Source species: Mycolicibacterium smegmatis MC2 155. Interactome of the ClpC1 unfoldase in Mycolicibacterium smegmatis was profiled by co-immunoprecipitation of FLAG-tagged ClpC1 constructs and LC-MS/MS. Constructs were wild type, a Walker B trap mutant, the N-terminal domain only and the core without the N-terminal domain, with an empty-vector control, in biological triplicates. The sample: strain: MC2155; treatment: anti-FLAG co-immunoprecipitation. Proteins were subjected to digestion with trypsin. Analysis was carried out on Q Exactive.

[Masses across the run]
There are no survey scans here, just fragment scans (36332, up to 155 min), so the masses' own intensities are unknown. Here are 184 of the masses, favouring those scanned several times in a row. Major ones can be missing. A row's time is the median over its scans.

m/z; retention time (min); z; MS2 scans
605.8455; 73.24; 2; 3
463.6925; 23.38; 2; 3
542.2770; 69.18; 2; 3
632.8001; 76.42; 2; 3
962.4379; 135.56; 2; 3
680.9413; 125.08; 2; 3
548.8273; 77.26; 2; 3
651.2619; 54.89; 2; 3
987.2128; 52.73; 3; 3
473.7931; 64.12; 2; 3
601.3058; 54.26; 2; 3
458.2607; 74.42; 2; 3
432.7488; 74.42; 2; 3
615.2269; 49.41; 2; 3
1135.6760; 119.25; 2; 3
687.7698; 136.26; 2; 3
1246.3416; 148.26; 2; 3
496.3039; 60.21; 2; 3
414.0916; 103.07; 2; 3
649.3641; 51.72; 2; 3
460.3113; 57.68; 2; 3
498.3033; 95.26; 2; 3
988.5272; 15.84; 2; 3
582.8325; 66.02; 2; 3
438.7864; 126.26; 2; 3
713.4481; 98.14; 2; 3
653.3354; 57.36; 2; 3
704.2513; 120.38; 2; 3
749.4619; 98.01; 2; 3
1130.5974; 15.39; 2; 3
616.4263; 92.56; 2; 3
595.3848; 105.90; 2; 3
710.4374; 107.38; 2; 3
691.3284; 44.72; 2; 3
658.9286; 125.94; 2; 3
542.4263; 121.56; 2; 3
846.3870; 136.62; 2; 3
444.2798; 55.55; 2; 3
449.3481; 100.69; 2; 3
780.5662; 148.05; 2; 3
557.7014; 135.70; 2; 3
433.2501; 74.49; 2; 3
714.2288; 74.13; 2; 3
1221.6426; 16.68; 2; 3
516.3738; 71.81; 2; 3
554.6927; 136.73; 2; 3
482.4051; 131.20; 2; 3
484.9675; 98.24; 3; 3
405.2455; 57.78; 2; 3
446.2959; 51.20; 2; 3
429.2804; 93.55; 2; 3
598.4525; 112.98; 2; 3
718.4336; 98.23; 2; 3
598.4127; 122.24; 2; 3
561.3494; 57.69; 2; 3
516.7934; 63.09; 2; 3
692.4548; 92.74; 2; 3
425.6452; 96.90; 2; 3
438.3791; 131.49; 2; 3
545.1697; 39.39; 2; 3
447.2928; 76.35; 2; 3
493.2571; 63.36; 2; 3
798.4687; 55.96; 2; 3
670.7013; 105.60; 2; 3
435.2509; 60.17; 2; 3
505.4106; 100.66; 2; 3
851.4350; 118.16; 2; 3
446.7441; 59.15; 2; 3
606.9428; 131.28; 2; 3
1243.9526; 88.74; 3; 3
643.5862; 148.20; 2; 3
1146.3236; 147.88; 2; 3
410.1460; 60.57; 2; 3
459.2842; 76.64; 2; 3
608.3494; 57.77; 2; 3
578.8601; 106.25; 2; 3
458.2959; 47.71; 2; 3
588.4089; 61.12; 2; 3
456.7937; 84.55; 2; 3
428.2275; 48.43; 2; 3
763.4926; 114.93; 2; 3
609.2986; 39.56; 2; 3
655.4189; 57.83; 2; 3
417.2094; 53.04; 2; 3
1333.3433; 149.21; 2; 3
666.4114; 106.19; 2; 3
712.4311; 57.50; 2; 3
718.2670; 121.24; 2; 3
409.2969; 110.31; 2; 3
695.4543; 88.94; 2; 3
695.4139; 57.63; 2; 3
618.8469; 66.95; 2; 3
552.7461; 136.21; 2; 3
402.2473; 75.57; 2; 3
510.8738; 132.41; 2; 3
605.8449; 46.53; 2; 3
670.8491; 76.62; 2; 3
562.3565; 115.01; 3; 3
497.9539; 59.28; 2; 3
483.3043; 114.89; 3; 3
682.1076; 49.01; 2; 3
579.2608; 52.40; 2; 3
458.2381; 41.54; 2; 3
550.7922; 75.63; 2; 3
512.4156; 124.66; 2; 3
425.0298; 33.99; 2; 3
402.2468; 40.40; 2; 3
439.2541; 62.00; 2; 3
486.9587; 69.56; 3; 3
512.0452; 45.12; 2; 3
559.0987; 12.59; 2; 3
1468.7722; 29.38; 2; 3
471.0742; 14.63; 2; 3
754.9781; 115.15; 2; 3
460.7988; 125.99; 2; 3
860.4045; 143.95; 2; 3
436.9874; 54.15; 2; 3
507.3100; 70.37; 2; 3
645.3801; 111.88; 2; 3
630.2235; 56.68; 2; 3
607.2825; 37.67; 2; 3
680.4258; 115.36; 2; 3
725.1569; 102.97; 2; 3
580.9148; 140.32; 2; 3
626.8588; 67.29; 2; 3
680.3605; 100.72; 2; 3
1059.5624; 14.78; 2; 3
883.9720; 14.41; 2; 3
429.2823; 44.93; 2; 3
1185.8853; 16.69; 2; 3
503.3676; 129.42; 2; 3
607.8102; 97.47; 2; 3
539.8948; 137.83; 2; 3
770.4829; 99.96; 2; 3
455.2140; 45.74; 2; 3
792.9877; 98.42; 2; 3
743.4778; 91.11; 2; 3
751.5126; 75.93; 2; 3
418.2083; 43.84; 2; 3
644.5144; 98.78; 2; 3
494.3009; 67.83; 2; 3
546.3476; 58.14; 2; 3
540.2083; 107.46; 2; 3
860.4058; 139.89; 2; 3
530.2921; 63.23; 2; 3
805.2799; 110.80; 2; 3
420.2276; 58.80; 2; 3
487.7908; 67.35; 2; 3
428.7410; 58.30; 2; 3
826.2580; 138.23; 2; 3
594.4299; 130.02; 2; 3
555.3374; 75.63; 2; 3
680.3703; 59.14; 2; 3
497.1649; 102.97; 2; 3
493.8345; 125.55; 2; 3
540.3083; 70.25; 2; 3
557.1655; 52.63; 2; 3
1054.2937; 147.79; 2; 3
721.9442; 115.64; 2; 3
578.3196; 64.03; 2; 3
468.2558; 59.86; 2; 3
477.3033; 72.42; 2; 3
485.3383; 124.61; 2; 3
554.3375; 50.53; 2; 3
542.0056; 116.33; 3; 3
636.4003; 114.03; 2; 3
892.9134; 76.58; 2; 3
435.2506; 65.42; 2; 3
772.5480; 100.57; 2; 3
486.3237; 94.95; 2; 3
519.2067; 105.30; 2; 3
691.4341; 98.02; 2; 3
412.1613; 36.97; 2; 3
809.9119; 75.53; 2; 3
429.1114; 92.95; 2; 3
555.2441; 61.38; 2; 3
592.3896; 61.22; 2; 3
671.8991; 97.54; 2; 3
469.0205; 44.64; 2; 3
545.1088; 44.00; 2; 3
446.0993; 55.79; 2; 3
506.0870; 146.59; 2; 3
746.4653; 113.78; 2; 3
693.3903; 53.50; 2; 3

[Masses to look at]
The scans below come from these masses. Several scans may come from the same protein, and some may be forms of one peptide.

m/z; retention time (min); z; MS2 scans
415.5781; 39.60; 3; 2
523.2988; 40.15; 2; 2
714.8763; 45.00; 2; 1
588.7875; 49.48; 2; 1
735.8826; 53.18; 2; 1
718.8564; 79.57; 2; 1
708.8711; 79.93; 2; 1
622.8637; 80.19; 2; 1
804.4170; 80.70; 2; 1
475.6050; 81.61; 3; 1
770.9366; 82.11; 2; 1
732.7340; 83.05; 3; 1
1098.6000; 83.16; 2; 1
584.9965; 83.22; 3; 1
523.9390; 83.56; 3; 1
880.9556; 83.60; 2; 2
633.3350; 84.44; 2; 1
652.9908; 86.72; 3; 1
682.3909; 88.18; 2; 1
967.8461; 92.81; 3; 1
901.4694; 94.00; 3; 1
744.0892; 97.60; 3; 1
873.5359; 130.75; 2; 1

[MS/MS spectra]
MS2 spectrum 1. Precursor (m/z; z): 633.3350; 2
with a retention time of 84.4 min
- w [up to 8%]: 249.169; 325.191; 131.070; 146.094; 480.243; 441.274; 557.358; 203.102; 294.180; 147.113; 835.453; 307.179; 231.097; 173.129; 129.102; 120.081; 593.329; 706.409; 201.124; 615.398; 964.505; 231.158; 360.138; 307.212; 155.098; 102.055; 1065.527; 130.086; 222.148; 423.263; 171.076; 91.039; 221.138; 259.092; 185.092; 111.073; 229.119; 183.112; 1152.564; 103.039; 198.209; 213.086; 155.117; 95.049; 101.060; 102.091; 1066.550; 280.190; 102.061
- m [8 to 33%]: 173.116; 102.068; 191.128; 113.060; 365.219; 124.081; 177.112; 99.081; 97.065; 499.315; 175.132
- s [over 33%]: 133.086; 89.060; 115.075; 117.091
Annotated peaks: y1 +K = 147.113; y2 +F = 294.180; y3 +A = 365.219; y4 +D = 480.243; y5 +L = 593.329; y6 +L = 706.409; y7 +E = 835.453; y8 +E = 964.505; y9 +T = 1065.527; y10 +S = 1152.564; b2 +LS = 201.124; y1-H2O = 129.102; y1-NH3 = 130.086; b2-H2O = 183.112; a2 = 173.129; E immonium = 102.055; F immonium = 120.081
Sequences that fit:
* LSTEELLDAFK, fairly high
From: Large ribosomal subunit protein bL12 (rplL, I7G5C1)

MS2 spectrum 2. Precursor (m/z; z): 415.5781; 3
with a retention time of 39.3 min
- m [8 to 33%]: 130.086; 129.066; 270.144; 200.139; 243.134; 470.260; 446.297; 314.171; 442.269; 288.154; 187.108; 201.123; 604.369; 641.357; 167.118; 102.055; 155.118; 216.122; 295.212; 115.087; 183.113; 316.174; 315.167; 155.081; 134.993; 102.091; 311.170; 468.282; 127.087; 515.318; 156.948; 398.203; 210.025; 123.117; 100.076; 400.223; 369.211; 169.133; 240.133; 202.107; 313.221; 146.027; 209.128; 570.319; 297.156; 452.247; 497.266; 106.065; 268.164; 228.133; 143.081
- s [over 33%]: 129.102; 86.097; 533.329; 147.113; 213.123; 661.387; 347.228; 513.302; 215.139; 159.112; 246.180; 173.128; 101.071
Annotated peaks: y1 +K = 147.113; y2 +V = 246.180; y3 +T = 347.228; y4 +V = 446.297; y5 +S = 533.329; y6 +A = 604.369; y7 +G = 661.387; b2 +AK = 200.139; b3 +L = 313.221; b4 +E = 442.269; b5 +A = 513.302; b7 +AG = 641.357; b9²⁺ +AS = 400.223; y1-H2O = 129.102; y1-NH3 = 130.086; y4-NH3²⁺ = 215.139; y5-H2O = 515.318; b2-NH3 = 183.113; b3-H2O = 295.212; b4-NH3²⁺ = 213.123; int AG-CO = 101.071; int AA-CO = 115.087; int AG = 129.066; int AA = 143.081; int SV-CO = 159.112; int VT-CO = 173.128; int SV = 187.108; int VT = 201.123; int LE = 243.134; int SVT-H2O = 270.144; int SVT = 288.154; int LEA = 314.171; int GASV = 315.167; L/I immonium = 86.097; E immonium = 102.055
Sequences that fit:
* AKLEAAGASVTVK, high
From: Large ribosomal subunit protein bL12 (rplL, I7G5C1)

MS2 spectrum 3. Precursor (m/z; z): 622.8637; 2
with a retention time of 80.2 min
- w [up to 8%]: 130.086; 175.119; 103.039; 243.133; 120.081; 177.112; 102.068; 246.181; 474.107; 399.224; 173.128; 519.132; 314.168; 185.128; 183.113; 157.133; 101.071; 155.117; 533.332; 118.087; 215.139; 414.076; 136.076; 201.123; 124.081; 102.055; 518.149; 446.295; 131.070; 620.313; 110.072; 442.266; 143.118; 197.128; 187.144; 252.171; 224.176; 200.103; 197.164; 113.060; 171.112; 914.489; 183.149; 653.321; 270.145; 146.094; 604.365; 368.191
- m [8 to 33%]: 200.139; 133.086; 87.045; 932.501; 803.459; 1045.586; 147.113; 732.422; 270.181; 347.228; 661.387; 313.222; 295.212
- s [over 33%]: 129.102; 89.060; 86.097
Same neutral mass as scan 2, in a different charge state, but 41 min later. Recurring here: scan 2's b4, y1, y2, y3, y4, y5, y6 and y7.
Annotated peaks: y1 +K = 147.113; y2 +V = 246.181; y3 +T = 347.228; y4 +V = 446.295; y5 +S = 533.332; y6 +A = 604.365; y7 +G = 661.387; y8 +A = 732.422; y9 +A = 803.459; y10 +E = 932.501; y11 +L = 1045.586; b2 +AK = 200.139; b3 +L = 313.222; b4 +E = 442.266; y1-H2O = 129.102; y1-NH3 = 130.086; y10-H2O = 914.489; b2-NH3 = 183.113; b3-H2O = 295.212; int AAG = 200.103; int LEA = 314.168; L/I immonium = 86.097; E immonium = 102.055
Sequences that fit:
* AKLEAAGASVTVK, high
From: Large ribosomal subunit protein bL12 (rplL, I7G5C1)

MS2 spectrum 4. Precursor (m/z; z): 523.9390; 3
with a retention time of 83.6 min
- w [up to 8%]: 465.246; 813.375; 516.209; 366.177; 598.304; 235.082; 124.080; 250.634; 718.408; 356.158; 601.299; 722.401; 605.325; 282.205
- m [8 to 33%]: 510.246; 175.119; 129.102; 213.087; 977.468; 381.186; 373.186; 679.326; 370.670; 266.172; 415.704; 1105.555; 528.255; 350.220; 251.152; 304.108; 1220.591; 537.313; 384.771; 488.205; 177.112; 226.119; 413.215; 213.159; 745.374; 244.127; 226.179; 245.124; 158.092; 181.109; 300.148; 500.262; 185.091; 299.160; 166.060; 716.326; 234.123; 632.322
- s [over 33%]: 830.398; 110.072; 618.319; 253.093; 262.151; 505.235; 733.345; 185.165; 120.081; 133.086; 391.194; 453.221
Annotated peaks: y1 +R = 175.119; y2 +S = 262.151; y3 +E = 391.194; y4 +N = 505.235; y5 +L = 618.319; y6 +D = 733.345; y7 +P = 830.398; y7²⁺ = 415.704; y8 +F = 977.468; y9 +K = 1105.555; y10 +D = 1220.591; y11²⁺ +H = 679.326; y11³⁺ = 453.221; b2 +VL = 213.159; b3 +H = 350.220; b4 +D = 465.246; y1-NH3 = 158.092; y2-NH3 = 245.124; y3-H2O = 373.186; y4-NH3 = 488.205; y5-NH3 = 601.299; y6-NH3 = 716.326; y7-NH3 = 813.375; b6-H2O = 722.401; a2 = 185.165; int PD-CO = 185.091; int PD = 213.087; int DK = 244.127; int LH = 251.152; int HD = 253.093; int LHD = 366.177; int HDK = 381.186; int HDKF = 528.255; H immonium = 110.072; F immonium = 120.081
Sequences that fit:
* VLHDKFPDLNESR, high
From: Elongation factor Tu (tuf, A0QS98)

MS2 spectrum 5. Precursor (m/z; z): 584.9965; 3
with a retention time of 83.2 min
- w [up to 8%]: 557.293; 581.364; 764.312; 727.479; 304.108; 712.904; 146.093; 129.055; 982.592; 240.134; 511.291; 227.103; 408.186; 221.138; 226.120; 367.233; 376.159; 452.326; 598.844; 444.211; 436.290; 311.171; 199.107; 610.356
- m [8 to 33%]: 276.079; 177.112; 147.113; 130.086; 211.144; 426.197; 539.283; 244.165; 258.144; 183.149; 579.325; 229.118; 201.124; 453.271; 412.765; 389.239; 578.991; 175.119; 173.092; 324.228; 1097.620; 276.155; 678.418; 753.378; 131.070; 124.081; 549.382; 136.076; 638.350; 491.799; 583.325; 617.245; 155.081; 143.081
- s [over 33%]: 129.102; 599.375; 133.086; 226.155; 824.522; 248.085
Annotated peaks: y1 +K = 147.113; y2 +E = 276.155; y3 +L = 389.239; y5 +PL = 599.375; y7 +PK = 824.522; y7²⁺ = 412.765; y9 +SA = 982.592; y9²⁺ = 491.799; y10 +D = 1097.620; y11²⁺ +V = 598.844; y13²⁺ +DL = 712.904; b4 = 444.211; b5 +L = 557.293; y1-H2O = 129.102; y1-NH3 = 130.086; y2-H2O = 258.144; y5-H2O = 581.364; b3-H2O = 311.171; b4-H2O = 426.197; b5-H2O = 539.283; b6-H2O = 638.350; b7-H2O = 753.378; a2 = 173.092; p-H2O³⁺ = 578.991; p-NH3³⁺ = 579.325; int PLL = 324.228; int PKPL = 436.290; int KPLL = 452.326; int PLLE = 453.271; int PKPLLE = 678.418
Sequences that fit:
* EAKDLVDSAPKPLLEK, high
From: Large ribosomal subunit protein bL12 (rplL, I7G5C1)

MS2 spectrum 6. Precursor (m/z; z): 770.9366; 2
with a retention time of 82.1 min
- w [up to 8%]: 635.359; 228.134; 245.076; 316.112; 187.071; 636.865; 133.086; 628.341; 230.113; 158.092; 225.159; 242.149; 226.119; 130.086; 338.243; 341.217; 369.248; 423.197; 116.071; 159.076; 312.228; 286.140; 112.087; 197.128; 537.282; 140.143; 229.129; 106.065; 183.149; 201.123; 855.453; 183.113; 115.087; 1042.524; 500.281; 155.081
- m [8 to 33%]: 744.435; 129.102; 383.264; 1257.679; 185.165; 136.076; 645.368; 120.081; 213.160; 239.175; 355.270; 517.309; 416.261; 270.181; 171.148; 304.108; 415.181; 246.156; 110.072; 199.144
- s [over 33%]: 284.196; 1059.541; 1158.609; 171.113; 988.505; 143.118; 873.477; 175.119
Annotated peaks: y1 +R = 175.119; y2 +A = 246.156; y4 +GI = 416.261; y5 +T = 517.309; y6 +Q = 645.368; y7 +V = 744.435; y8 +E = 873.477; y9 +D = 988.505; y10 +A = 1059.541; y11 +V = 1158.609; y12 +V = 1257.679; b2 +GI = 171.113; b3 +L = 284.196; b4 +V = 383.264; y1-NH3 = 158.092; y2-NH3 = 229.129; y5-NH3 = 500.281; y6-NH3 = 628.341; y10-NH3 = 1042.524; a2 = 143.118; a4 = 355.270; int TG = 159.076; int VV-CO = 171.148; int LV-CO = 185.165; int AD = 187.071; int VV = 199.144; int LV = 213.160; int VQ = 228.134; int QT = 230.113; int GIA = 242.149; int DE = 245.076; int VVA = 270.181; int VAD = 286.140; int LVV = 312.228; int ADE = 316.112; int VADE = 415.181; R-NH3 immonium = 112.087
Sequences that fit:
* GILVVADEVQTGIAR, high
From: (S)-3-amino-2-methylpropionate transaminase (gabT, A0R6V5)

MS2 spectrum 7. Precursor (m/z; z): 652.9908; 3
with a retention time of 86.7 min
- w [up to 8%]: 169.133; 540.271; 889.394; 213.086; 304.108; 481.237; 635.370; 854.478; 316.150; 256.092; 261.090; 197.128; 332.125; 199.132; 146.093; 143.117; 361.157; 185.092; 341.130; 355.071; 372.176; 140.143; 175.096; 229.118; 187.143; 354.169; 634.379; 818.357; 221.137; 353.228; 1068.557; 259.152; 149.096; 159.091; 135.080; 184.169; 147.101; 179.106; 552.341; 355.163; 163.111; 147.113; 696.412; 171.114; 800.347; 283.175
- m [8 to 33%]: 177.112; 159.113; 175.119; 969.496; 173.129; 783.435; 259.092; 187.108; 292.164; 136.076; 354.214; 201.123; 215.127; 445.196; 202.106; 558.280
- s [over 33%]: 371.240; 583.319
Annotated peaks: y1 +R = 175.119; y3 +PV = 371.240; y5 +PD = 583.319; y5²⁺ = 292.164; y6 +I = 696.412; y7 +S = 783.435; y8 +A = 854.478; y9 +D = 969.496; y10 +V = 1068.557; b2 +SV = 187.108; b3 +E = 316.150; b4 +E = 445.196; b5 +L = 558.280; b7 +ME = 818.357; b8 +A = 889.394; y3-H2O = 353.228; y3-NH3 = 354.214; b5-H2O = 540.271; b7-H2O = 800.347; a2 = 159.113; int AV-CO = 143.117; int PV-CO = 169.133; int AV = 171.114; int SI-CO = 173.129; int PD-CO = 185.092; int PV = 197.128; int SI = 201.123; int PD = 213.086; int VE = 229.118; int EE = 259.092; int ME = 261.090; int MEA = 332.125; int EEL = 372.176
Sequences that fit:
* SVEELMEAVDASIPDPVR, high
From: Elongation factor Tu (tuf, A0QS98)

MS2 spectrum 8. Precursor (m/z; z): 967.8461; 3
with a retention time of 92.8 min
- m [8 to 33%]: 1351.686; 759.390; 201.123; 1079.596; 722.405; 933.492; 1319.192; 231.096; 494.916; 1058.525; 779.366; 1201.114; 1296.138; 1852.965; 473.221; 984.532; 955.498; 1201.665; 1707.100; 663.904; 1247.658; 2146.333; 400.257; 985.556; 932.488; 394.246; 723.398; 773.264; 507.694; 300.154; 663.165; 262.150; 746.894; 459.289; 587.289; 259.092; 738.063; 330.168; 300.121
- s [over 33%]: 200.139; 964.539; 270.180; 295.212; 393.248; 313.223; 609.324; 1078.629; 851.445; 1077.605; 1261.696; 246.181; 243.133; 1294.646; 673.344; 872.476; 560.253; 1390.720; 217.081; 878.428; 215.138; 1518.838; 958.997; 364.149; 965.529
Annotated peaks: y2 +VK = 246.181; y3 +F = 393.248; y5 +SE = 609.324; y6 +L = 722.405; y7 +E = 851.445; y8 +L = 964.539; y9 +L = 1077.605; y22²⁺ = 1294.646; b2 +AK = 200.139; b3 +L = 313.223; b4 +S = 400.257; b7 +TEE = 759.390; b8 +L = 872.476; b9 +L = 985.556; y11-CH4SO = 1261.696; y13-CH4SO = 1518.838; b3-H2O = 295.212; b23-H2O²⁺ = 1319.192; int LDA = 300.154; int ELS = 330.168; int SEF = 364.149; int TEEL = 473.221
Sequences that fit:
* AKLSTEELLDAFKEM(ox)TLLELSEFVK as its M+1 isotope, high
From: Large ribosomal subunit protein bL12 (rplL, I7G5C1)

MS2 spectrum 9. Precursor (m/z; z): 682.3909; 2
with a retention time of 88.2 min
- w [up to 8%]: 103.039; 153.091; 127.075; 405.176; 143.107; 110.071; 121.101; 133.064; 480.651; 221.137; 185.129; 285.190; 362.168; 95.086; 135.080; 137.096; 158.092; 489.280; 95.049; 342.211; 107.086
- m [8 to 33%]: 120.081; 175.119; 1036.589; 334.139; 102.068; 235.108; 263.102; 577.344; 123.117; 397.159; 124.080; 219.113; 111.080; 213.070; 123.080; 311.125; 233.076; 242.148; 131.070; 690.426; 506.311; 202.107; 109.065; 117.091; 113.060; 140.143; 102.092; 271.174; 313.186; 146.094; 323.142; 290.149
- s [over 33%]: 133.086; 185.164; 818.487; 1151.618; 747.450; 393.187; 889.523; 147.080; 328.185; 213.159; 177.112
Annotated peaks: y1 +R = 175.119; y4 +FAL = 506.311; y5 +A = 577.344; y6 +L = 690.426; y7 +G = 747.450; y8 +A = 818.487; y9 +A = 889.523; y10 +F = 1036.589; y11 +D = 1151.618; b2 +LV = 213.159; b3 +D = 328.185; y1-NH3 = 158.092; y2-NH3 = 271.174; y3-NH3 = 342.211; y4-NH3 = 489.280; a2 = 185.164; int LA = 185.129; int FA = 219.113; int DF-CO = 235.108; int AGL = 242.148; int DF = 263.102; int FAA = 290.149; int AAGL = 313.186; int DFA = 334.139; int VDF = 362.168; int DFAA = 405.176; F immonium = 120.081
Sequences that fit:
* LVDFAAGLAFALR, high
From: Cell division protein SepF (sepF, A0R008)

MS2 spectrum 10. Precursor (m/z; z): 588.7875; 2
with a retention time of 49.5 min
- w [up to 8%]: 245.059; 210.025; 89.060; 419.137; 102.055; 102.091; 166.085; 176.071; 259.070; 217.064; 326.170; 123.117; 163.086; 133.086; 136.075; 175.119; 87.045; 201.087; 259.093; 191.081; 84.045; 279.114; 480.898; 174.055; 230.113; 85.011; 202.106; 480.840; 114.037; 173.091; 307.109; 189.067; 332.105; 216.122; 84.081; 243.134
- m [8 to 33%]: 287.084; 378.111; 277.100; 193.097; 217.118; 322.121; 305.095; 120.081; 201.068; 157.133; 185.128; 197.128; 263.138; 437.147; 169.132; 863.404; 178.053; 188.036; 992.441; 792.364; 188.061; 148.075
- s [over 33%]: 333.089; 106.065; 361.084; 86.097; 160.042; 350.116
Annotated peaks: y1 +R = 175.119; y6 = 792.364; y7 +A = 863.404; y8 +E = 992.441; b2 +IA = 185.128; a2 = 157.133; E-H2O immonium = 84.045; L/I immonium = 86.097; E immonium = 102.055; F immonium = 120.081; Y immonium = 136.075
Sequences that fit:
* IAEAGFYSYR, fairly high
From: Cell division protein SepF (sepF, A0R008)

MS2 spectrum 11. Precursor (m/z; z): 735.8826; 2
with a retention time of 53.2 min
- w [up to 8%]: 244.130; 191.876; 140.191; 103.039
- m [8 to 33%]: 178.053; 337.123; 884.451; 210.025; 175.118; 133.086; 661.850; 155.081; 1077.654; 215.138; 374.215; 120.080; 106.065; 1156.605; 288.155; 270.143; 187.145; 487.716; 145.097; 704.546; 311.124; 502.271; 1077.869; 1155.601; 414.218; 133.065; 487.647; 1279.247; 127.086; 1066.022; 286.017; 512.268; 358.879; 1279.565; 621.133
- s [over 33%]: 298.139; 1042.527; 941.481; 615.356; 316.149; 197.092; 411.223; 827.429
Annotated peaks: y1 +R = 175.118; y3 +QA = 374.215; y4 +Q = 502.271; y5 +L = 615.356; y7 +PD = 827.429; y7²⁺ = 414.218; y8 +G = 884.451; y9 +G = 941.481; y10 +T = 1042.527; y11 +L = 1155.601; b3 +(ac)-TAT = 316.149; b2-H2O = 197.092; b3-H2O = 298.139; b4-H2O = 411.223; b5-H2O = 512.268; a3 = 288.155; int GP-CO = 127.086; int GP = 155.081; int TL-CO = 187.145; int TL = 215.138; y11 13C = 1156.605
Sequences that fit:
* (ac)-TATLTGGPDLQQAR, high
From: (S)-3-amino-2-methylpropionate transaminase (gabT, A0R6V5)

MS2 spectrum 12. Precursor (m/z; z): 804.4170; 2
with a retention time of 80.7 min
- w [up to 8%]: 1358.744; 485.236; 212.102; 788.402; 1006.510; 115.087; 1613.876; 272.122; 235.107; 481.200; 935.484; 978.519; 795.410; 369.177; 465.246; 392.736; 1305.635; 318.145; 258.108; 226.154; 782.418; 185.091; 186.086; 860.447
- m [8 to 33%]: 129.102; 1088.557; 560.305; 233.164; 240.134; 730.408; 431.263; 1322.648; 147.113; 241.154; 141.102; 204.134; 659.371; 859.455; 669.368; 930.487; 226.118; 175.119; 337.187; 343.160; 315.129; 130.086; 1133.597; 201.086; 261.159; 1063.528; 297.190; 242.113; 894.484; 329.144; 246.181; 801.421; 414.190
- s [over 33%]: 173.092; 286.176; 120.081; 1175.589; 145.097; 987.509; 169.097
Annotated peaks: y1 +K = 147.113; y2 +V = 246.181; y4 +NA = 431.263; y5 +E = 560.305; y6 +V = 659.371; y7 +A = 730.408; y8 +E = 859.455; y9 +A = 930.487; y10 +G = 987.509; y11 +T = 1088.557; y12 +S = 1175.589; y13 +F = 1322.648; b2 +TA = 173.092; b3 +L = 286.176; y1-H2O = 129.102; y1-NH3 = 130.086; y13-NH3 = 1305.635; a2 = 145.097; p-H2O²⁺ = 795.410; int NA = 186.086; int AE = 201.086; int LF-CO = 233.164; int FS = 235.107; int GAE = 258.108; int LF = 261.159; int AEA = 272.122; int ENA = 315.129; int GAEA = 329.144; int VEN = 343.160; F immonium = 120.081
Sequences that fit:
* TALFSTGAEAVENAVK, high
From: (S)-3-amino-2-methylpropionate transaminase (gabT, A0R6V5)

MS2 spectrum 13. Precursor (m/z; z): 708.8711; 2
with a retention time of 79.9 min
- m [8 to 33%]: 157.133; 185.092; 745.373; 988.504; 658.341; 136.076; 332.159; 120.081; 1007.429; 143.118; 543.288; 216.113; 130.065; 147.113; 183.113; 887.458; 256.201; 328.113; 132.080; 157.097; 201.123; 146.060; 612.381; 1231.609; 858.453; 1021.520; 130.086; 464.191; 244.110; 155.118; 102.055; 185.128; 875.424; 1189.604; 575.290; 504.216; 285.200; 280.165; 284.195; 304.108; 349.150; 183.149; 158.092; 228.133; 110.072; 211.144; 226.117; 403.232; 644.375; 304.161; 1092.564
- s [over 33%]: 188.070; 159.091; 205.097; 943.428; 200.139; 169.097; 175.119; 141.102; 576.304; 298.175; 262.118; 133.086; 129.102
Annotated peaks: y1 +K = 147.113; y6 = 658.341; y7 +S = 745.373; y8 +L = 858.453; y9 +Y = 1021.520; y10 +A = 1092.564; y11 +P = 1189.604; b2 +NI = 228.133; y1-H2O = 129.102; y1-NH3 = 130.086; y2-NH3 = 201.123; a2 = 200.139; Y immonium = 136.076
Sequences that fit:
* NIPAYLSPDDLAK, high
From: Anion-transporting ATPase (MSMEI_6033, I7FME3)

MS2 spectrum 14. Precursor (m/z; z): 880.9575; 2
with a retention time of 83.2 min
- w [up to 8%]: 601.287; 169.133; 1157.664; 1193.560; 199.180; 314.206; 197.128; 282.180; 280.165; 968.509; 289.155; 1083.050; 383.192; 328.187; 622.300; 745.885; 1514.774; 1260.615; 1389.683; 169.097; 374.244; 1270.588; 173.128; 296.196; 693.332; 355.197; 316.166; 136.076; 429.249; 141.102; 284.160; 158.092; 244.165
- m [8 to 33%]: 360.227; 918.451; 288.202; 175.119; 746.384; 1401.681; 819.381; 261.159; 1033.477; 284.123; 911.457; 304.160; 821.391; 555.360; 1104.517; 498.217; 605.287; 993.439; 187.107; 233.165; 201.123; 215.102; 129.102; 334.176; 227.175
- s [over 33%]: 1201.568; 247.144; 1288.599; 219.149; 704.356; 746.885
Annotated peaks: y1 +R = 175.119; y2 +E = 304.160; y5 +TAE = 605.287; y6 +V = 704.356; y7 +D = 819.381; y8 +V = 918.451; y9 +D = 1033.477; y10 +A = 1104.517; y11 +P = 1201.568; y11²⁺ = 601.287; y12 +S = 1288.599; y13 +L = 1401.681; y14 +L = 1514.774; b2 +VF = 247.144; b3 +L = 360.227; y1-NH3 = 158.092; y12-H2O = 1270.588; a2 = 219.149; int PA-CO = 141.102; int PA = 169.097; int LS-CO = 173.128; int DV-CO = 187.107; int LL-CO = 199.180; int LS = 201.123; int DV = 215.102; int LL = 227.175; int FL-CO = 233.165; int FL = 261.159; int PAD = 284.123; int LLS-H2O = 296.196; int LLS = 314.206; int FLL = 374.244; int PADV = 383.192; int PADVD = 498.217
Sequences that fit:
* VFLLSPADVDVTAEER, high
From: Cell division protein SepF (sepF, A0R008)

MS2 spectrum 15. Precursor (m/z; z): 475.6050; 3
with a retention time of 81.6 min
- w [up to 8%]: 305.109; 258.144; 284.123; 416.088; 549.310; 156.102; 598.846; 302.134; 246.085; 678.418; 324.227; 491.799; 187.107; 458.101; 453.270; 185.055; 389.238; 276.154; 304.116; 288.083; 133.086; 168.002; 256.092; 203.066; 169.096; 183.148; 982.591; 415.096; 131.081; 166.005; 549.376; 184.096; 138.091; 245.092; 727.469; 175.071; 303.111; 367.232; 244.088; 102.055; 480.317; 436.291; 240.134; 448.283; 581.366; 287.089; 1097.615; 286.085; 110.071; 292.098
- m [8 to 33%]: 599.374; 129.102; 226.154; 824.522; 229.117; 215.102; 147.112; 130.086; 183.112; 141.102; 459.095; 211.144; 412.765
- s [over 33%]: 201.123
Relative to scan 5, the neutral mass is about 328.17 Da lighter. Recurring here: scan 5's y3, y5, y7, y7²⁺, y9, y9²⁺, y10 and y11²⁺. Shifted by that mass: that scan's b5 to 229.117 (b2 here).
Annotated peaks: y1 +K = 147.112; y2 +E = 276.154; y3 +L = 389.238; y5 +PL = 599.374; y6 +K = 727.469; y7 +P = 824.522; y7²⁺ = 412.765; y8²⁺ +A = 448.283; y9 +S = 982.591; y9²⁺ = 491.799; y10 +D = 1097.615; y10²⁺ = 549.310; y11²⁺ +V = 598.846; b2 +DL = 229.117; y1-H2O = 129.102; y1-NH3 = 130.086; y2-H2O = 258.144; y5-H2O = 581.366; a2 = 201.123; int AP-CO = 141.102; int AP = 169.096; int DS-CO = 175.071; int PL-CO = 183.148; int DS-H2O = 185.055; int VD-CO = 187.107; int DS = 203.066; int PL = 211.144; int VD = 215.102; int PK = 226.154; int VDS-H2O = 284.123; int VDS = 302.134; int PLL = 324.227; int PKPL = 436.291; int PLLE = 453.270; int PKPLL = 549.376; int PKPLLE = 678.418; E immonium = 102.055
Sequences that fit:
* DLVDSAPKPLLEK, high
From: Large ribosomal subunit protein bL12 (rplL, I7G5C1)

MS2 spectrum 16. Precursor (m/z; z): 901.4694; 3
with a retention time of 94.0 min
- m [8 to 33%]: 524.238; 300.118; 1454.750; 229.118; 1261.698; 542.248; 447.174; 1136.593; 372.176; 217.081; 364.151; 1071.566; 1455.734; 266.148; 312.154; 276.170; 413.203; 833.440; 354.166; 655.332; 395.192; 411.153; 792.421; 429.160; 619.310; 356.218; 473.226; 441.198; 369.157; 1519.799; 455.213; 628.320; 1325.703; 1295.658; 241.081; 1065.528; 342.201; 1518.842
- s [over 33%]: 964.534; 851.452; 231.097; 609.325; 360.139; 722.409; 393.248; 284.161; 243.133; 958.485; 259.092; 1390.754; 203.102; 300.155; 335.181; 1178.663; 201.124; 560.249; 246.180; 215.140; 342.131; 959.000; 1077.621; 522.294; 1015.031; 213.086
Annotated peaks: y2 +VK = 246.180; y3 +F = 393.248; y4 +E = 522.294; y5 +S = 609.325; y6 +L = 722.409; y7 +E = 851.452; y8 +L = 964.534; y9 +L = 1077.621; y10 +T = 1178.663; y11 +M(ox) = 1325.703; y12 +E = 1454.750; y16²⁺ = 958.485; y17²⁺ +L = 1015.031; y18²⁺ +L = 1071.566; b2 +LS = 201.124; b5 +TEE = 560.249; y7-H2O = 833.440; y11-CH4SO = 1261.698; y12-CH4SO = 1390.754; y13-CH4SO = 1518.842; b3-H2O = 284.161; b4-H2O = 413.203; b5-H2O = 542.248; b6-H2O = 655.332; int TE-CO = 203.102; int TE-H2O = 213.086; int TL = 215.140; int SE = 217.081; int LD = 229.118; int TE = 231.097; int EE-H2O = 241.081; int EL = 243.133; int EE = 259.092; int FK = 276.170; int LDA = 300.155; int TEE-H2O = 342.131; int LLD = 342.201; int EEL-H2O = 354.166; int ELL = 356.218; int TEE = 360.139; int SEF = 364.151; int EEL = 372.176; int STEE = 447.174; int TEEL = 473.226
Sequences that fit:
* LSTEELLDAFKEM(ox)TLLELSEFVK as its M+1 isotope, high
From: Large ribosomal subunit protein bL12 (rplL, I7G5C1)

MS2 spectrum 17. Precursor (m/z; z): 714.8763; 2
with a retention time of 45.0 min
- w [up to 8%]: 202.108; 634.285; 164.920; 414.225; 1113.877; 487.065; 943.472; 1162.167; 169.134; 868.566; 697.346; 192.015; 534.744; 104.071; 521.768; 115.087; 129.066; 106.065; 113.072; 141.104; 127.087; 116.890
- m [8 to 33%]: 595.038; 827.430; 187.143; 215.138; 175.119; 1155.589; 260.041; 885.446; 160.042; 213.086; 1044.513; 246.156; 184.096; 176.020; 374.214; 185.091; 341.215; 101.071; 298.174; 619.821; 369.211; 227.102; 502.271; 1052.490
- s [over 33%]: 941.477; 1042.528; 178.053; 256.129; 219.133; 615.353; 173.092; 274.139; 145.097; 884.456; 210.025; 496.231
Relative to scan 11, the neutral mass is about 42.01 Da lighter. The peaks in common include that scan's y3, y4, y5, y7, y7²⁺, y8, y9 and y10. Moved by the same mass: that scan's b3 to 274.139.
Annotated peaks: y1 +R = 175.119; y2 +A = 246.156; y3 +Q = 374.214; y4 +Q = 502.271; y5 +L = 615.353; y7 +PD = 827.430; y7²⁺ = 414.225; y8 +G = 884.456; y9 +G = 941.477; y10 +T = 1042.528; y10²⁺ = 521.768; b2 +TA = 173.092; b3 +T = 274.139; y12-H2O²⁺ = 619.821; b3-H2O = 256.129; b4-H2O = 369.211; a2 = 145.097; int PD-CO = 185.091; int TL-CO = 187.143; int PD = 213.086; int TL = 215.138; Q immonium = 101.071
Sequences that fit:
* TATLTGGPDLQQAR, high
From: (S)-3-amino-2-methylpropionate transaminase (gabT, A0R6V5)

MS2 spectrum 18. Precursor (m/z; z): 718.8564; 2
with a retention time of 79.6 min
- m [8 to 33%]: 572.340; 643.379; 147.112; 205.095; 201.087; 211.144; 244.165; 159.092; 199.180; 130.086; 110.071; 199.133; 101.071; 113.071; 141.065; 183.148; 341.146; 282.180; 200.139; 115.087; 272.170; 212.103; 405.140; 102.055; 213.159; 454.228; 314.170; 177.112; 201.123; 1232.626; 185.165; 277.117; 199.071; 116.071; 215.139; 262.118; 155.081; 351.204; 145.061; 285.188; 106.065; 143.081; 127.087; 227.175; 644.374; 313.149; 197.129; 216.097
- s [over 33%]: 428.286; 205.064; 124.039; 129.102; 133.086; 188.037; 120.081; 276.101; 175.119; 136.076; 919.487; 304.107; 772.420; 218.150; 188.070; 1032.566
Annotated peaks: y1 +K = 147.112; y2 +A = 218.150; y4 +PL = 428.286; y6 +GS = 572.340; y7 +A = 643.379; y8 +E = 772.420; y9 +F = 919.487; y10 +L = 1032.566; b2 +GM(ox) = 205.064; b3 +A = 276.101; b4 +E = 405.140; y1-H2O = 129.102; y1-NH3 = 130.086; y2-H2O = 200.139; y2-NH3 = 201.123; b2-CH4SO = 141.065; b3-CH4SO = 212.103; b4-CH4SO = 341.146; b5-CH4SO = 454.228; int AGS = 216.097; int PLA = 282.180; int AGSP = 313.149; int AEL = 314.170; E immonium = 102.055; F immonium = 120.081
Sequences that fit:
* GM(ox)AELFEAGSPLAK, high
From: Cell division protein SepF (sepF, A0R008)

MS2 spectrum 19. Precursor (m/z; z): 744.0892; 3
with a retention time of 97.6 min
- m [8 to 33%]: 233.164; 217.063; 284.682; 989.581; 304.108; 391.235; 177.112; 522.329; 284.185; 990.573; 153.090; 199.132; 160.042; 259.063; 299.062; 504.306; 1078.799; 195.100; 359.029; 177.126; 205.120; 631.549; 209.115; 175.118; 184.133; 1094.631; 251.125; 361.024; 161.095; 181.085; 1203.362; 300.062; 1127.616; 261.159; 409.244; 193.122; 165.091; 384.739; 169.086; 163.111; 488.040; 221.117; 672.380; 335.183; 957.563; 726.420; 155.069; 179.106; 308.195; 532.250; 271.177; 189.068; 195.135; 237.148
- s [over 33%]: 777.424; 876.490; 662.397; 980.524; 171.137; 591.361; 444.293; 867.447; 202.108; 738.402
Annotated peaks: y1 +R = 175.118; y4 +GVI = 444.293; y5 +F = 591.361; y6 +A = 662.397; y7 +D = 777.424; y8 +V = 876.490; y9 +L = 989.581; b2 +FL = 261.159; b10 = 1127.616; y2-NH3 = 271.177; a2 = 233.164; int LPP = 308.195; int PPLT = 409.244; int PPLTI = 522.329
Sequences that fit:
* FLPPLTITDELLVDAFGVIR as its M+1 isotope, fairly high
From: (S)-3-amino-2-methylpropionate transaminase (gabT, A0R6V5)

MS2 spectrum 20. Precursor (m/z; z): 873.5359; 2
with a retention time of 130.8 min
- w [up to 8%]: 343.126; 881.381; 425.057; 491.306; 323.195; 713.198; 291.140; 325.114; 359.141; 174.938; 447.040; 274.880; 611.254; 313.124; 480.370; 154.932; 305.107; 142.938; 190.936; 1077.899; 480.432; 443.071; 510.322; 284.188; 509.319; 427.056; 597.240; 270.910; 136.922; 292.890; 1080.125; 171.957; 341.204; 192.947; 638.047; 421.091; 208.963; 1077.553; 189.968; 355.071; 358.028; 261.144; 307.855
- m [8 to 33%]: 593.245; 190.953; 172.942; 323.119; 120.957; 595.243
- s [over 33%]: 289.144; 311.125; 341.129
Annotated peaks: none made
Sequences that fit: unassigned

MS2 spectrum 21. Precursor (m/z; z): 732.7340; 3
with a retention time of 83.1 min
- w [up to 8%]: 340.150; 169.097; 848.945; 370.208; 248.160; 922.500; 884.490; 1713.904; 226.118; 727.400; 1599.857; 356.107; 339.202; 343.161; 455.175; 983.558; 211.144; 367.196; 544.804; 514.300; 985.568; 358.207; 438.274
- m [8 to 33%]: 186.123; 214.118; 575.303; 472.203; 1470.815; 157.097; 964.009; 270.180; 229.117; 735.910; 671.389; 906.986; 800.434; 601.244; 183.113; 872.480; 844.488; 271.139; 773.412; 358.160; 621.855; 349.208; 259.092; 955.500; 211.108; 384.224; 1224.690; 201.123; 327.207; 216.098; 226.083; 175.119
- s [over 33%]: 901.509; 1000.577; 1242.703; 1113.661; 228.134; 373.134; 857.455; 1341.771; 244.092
Annotated peaks: y2 +TK = 248.160; y3 +T = 349.208; y5 +PE = 575.303; y7 +IR = 844.488; y8 +G = 901.509; y9 +V = 1000.577; y10 +I = 1113.661; y11 +E = 1242.703; y11²⁺ = 621.855; y12 +V = 1341.771; y12²⁺ = 671.389; y13 +E = 1470.815; y13²⁺ = 735.910; y14 +E = 1599.857; y14²⁺ = 800.434; y15 +N = 1713.904; y15²⁺ = 857.455; y16²⁺ +V = 906.986; y17²⁺ +N = 964.009; b2 +GV = 157.097; b3 +I = 270.180; b4 +N = 384.224; y8-NH3 = 884.490; y9-NH3 = 983.558; y11-H2O = 1224.690; y13-NH3²⁺ = 727.400; y15-NH3²⁺ = 848.945; y17-NH3²⁺ = 955.500; b4-NH3 = 367.196; int NV-CO = 186.123; int EV-CO = 201.123; int EV-H2O = 211.108; int NV = 214.118; int NE-CO = 216.098; int NE-H2O = 226.083; int IN = 228.134; int EV = 229.117; int NE = 244.092; int EE = 259.092; int EEV-H2O = 340.150; int VNE = 343.161; int EEV = 358.160; int NEE = 373.134; int VNEE = 472.203
Sequences that fit:
* GVINVNEEVEIVGIRPETTK, high
From: Elongation factor Tu (tuf, A0QS98)

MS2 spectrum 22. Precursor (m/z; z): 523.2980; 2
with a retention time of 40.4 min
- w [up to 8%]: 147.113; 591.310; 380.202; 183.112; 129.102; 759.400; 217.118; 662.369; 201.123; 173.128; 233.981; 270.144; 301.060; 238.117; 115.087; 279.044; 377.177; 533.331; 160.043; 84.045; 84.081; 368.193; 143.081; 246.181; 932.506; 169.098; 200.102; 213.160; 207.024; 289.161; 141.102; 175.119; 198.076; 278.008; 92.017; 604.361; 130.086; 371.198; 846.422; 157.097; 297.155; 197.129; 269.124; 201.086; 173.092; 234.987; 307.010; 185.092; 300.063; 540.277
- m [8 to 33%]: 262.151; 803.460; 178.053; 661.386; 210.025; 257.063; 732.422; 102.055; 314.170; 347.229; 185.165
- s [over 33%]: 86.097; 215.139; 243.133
Relative to scan 2, the neutral mass is about 199.13 Da lighter. Recurring here: that scan's y1, y2, y3, y5, y6 and y7. Moved by the same mass: that scan's b4 to 243.133 (b2 here), b5 to 314.170 (b3 here).
Annotated peaks: y1 +K = 147.113; y2 +V = 246.181; y3 +T = 347.229; y5 +SV = 533.331; y6 +A = 604.361; y7 +G = 661.386; y8 +A = 732.422; y9 +A = 803.460; y10 +E = 932.506; b2 +LE = 243.133; b3 +A = 314.170; y1-H2O = 129.102; y1-NH3 = 130.086; a2 = 215.139; int AA-CO = 115.087; int AA = 143.081; int EA-CO = 173.092; int VT-CO = 173.128; int VT-H2O = 183.112; int AAG = 200.102; int EA = 201.086; int VT = 201.123; E-H2O immonium = 84.045; K-NH3 immonium = 84.081; L/I immonium = 86.097; E immonium = 102.055
Sequences that fit:
* LEAAGASVTVK, high
From: Large ribosomal subunit protein bL12 (rplL, I7G5C1)

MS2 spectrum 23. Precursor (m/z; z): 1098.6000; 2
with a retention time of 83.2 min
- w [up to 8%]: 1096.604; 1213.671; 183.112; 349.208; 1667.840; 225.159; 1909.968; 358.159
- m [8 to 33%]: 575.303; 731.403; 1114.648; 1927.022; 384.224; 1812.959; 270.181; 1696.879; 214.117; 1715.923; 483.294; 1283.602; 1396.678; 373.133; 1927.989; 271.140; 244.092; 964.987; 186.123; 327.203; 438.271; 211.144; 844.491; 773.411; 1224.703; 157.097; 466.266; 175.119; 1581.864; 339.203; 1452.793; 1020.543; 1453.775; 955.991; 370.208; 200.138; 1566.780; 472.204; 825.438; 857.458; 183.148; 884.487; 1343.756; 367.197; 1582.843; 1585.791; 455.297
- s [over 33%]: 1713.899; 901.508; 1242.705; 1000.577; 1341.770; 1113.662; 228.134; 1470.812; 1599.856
The same neutral mass as scan 21, in a different charge state and at about the same time. The peaks in common include scan 21's y9, y10, y11, y12, y13, y14, y15 and y15²⁺.
Annotated peaks: y3 +TTK = 349.208; y5 +PE = 575.303; y6 +R = 731.403; y7 +I = 844.491; y8 +G = 901.508; y9 +V = 1000.577; y10 +I = 1113.662; y11 +E = 1242.705; y12 +V = 1341.770; y13 +E = 1470.812; y14 +E = 1599.856; y15 +N = 1713.899; y15²⁺ = 857.458; y16 +V = 1812.959; y17 +N = 1927.022; y18²⁺ +I = 1020.543; b2 +GV = 157.097; b3 +I = 270.181; b4 +N = 384.224; b5 +V = 483.294; y8-NH3 = 884.487; y11-H2O = 1224.703; y13-H2O = 1452.793; y13-NH3 = 1453.775; y14-NH3 = 1582.843; y15-NH3 = 1696.879; y17-NH3 = 1909.968; b4-NH3 = 367.197; b5-NH3 = 466.266; a5 = 455.297; int NV-CO = 186.123; int IN-CO = 200.138; int NV = 214.117; int IN = 228.134; int NE = 244.092; int VIN = 327.203; int EEV = 358.159; int NEE = 373.133; int VNEE = 472.204
Sequences that fit:
* GVINVNEEVEIVGIRPETTK, high
From: Elongation factor Tu (tuf, A0QS98)

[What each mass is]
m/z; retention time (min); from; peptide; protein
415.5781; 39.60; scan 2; AKLEAAGASVTVK; rplL
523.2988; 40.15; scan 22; LEAAGASVTVK; rplL
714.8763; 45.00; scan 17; TATLTGGPDLQQAR; gabT
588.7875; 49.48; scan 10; IAEAGFYSYR; sepF
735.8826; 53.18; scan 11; (ac)-TATLTGGPDLQQAR; gabT
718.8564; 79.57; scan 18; GM(ox)AELFEAGSPLAK; sepF
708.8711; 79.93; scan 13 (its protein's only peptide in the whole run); NIPAYLSPDDLAK; Anion-transporting ATPase (I7FME3) (rests on one peptide)
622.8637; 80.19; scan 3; AKLEAAGASVTVK; rplL
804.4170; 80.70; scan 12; TALFSTGAEAVENAVK; gabT
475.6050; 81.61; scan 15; DLVDSAPKPLLEK; rplL
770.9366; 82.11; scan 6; GILVVADEVQTGIAR; gabT
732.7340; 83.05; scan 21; GVINVNEEVEIVGIRPETTK; tuf
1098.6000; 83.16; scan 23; GVINVNEEVEIVGIRPETTK; tuf
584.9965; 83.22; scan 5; EAKDLVDSAPKPLLEK; rplL
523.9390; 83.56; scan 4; VLHDKFPDLNESR; tuf
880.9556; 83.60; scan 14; VFLLSPADVDVTAEER; sepF
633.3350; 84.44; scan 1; LSTEELLDAFK; rplL
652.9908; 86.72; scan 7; SVEELMEAVDASIPDPVR; tuf
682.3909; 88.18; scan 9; LVDFAAGLAFALR; sepF
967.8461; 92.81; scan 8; AKLSTEELLDAFKEM(ox)TLLELSEFVK as its M+1 isotope; rplL
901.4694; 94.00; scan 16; LSTEELLDAFKEM(ox)TLLELSEFVK as its M+1 isotope; rplL
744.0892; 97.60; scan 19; FLPPLTITDELLVDAFGVIR as its M+1 isotope; gabT
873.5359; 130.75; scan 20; unknown; -

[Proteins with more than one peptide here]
- Scans 1, 2, 3, 5, 8, 15, 16 and 22: 7 peptides of Large ribosomal subunit protein bL12 (rplL, I7G5C1). These scans cover residues 2-26, 92-107 and 118-130 of its 130 residues.
- Scans 4, 7, 21 and 23: 3 peptides of Elongation factor Tu (tuf, A0QS98). These scans cover residues 35-47, 189-206 and 236-255 of its 396 residues.
- Scans 6, 11, 12, 17 and 19: 4 peptides of (S)-3-amino-2-methylpropionate transaminase (gabT, A0R6V5). These scans cover residues 2-15, 127-142, 260-274 and 425-444 of its 450 residues.
- Scans 9, 10, 14 and 18: 4 peptides of Cell division protein SepF (sepF, A0R008). These scans cover residues 112-125, 165-177, 187-202 and 205-214 of its 214 residues.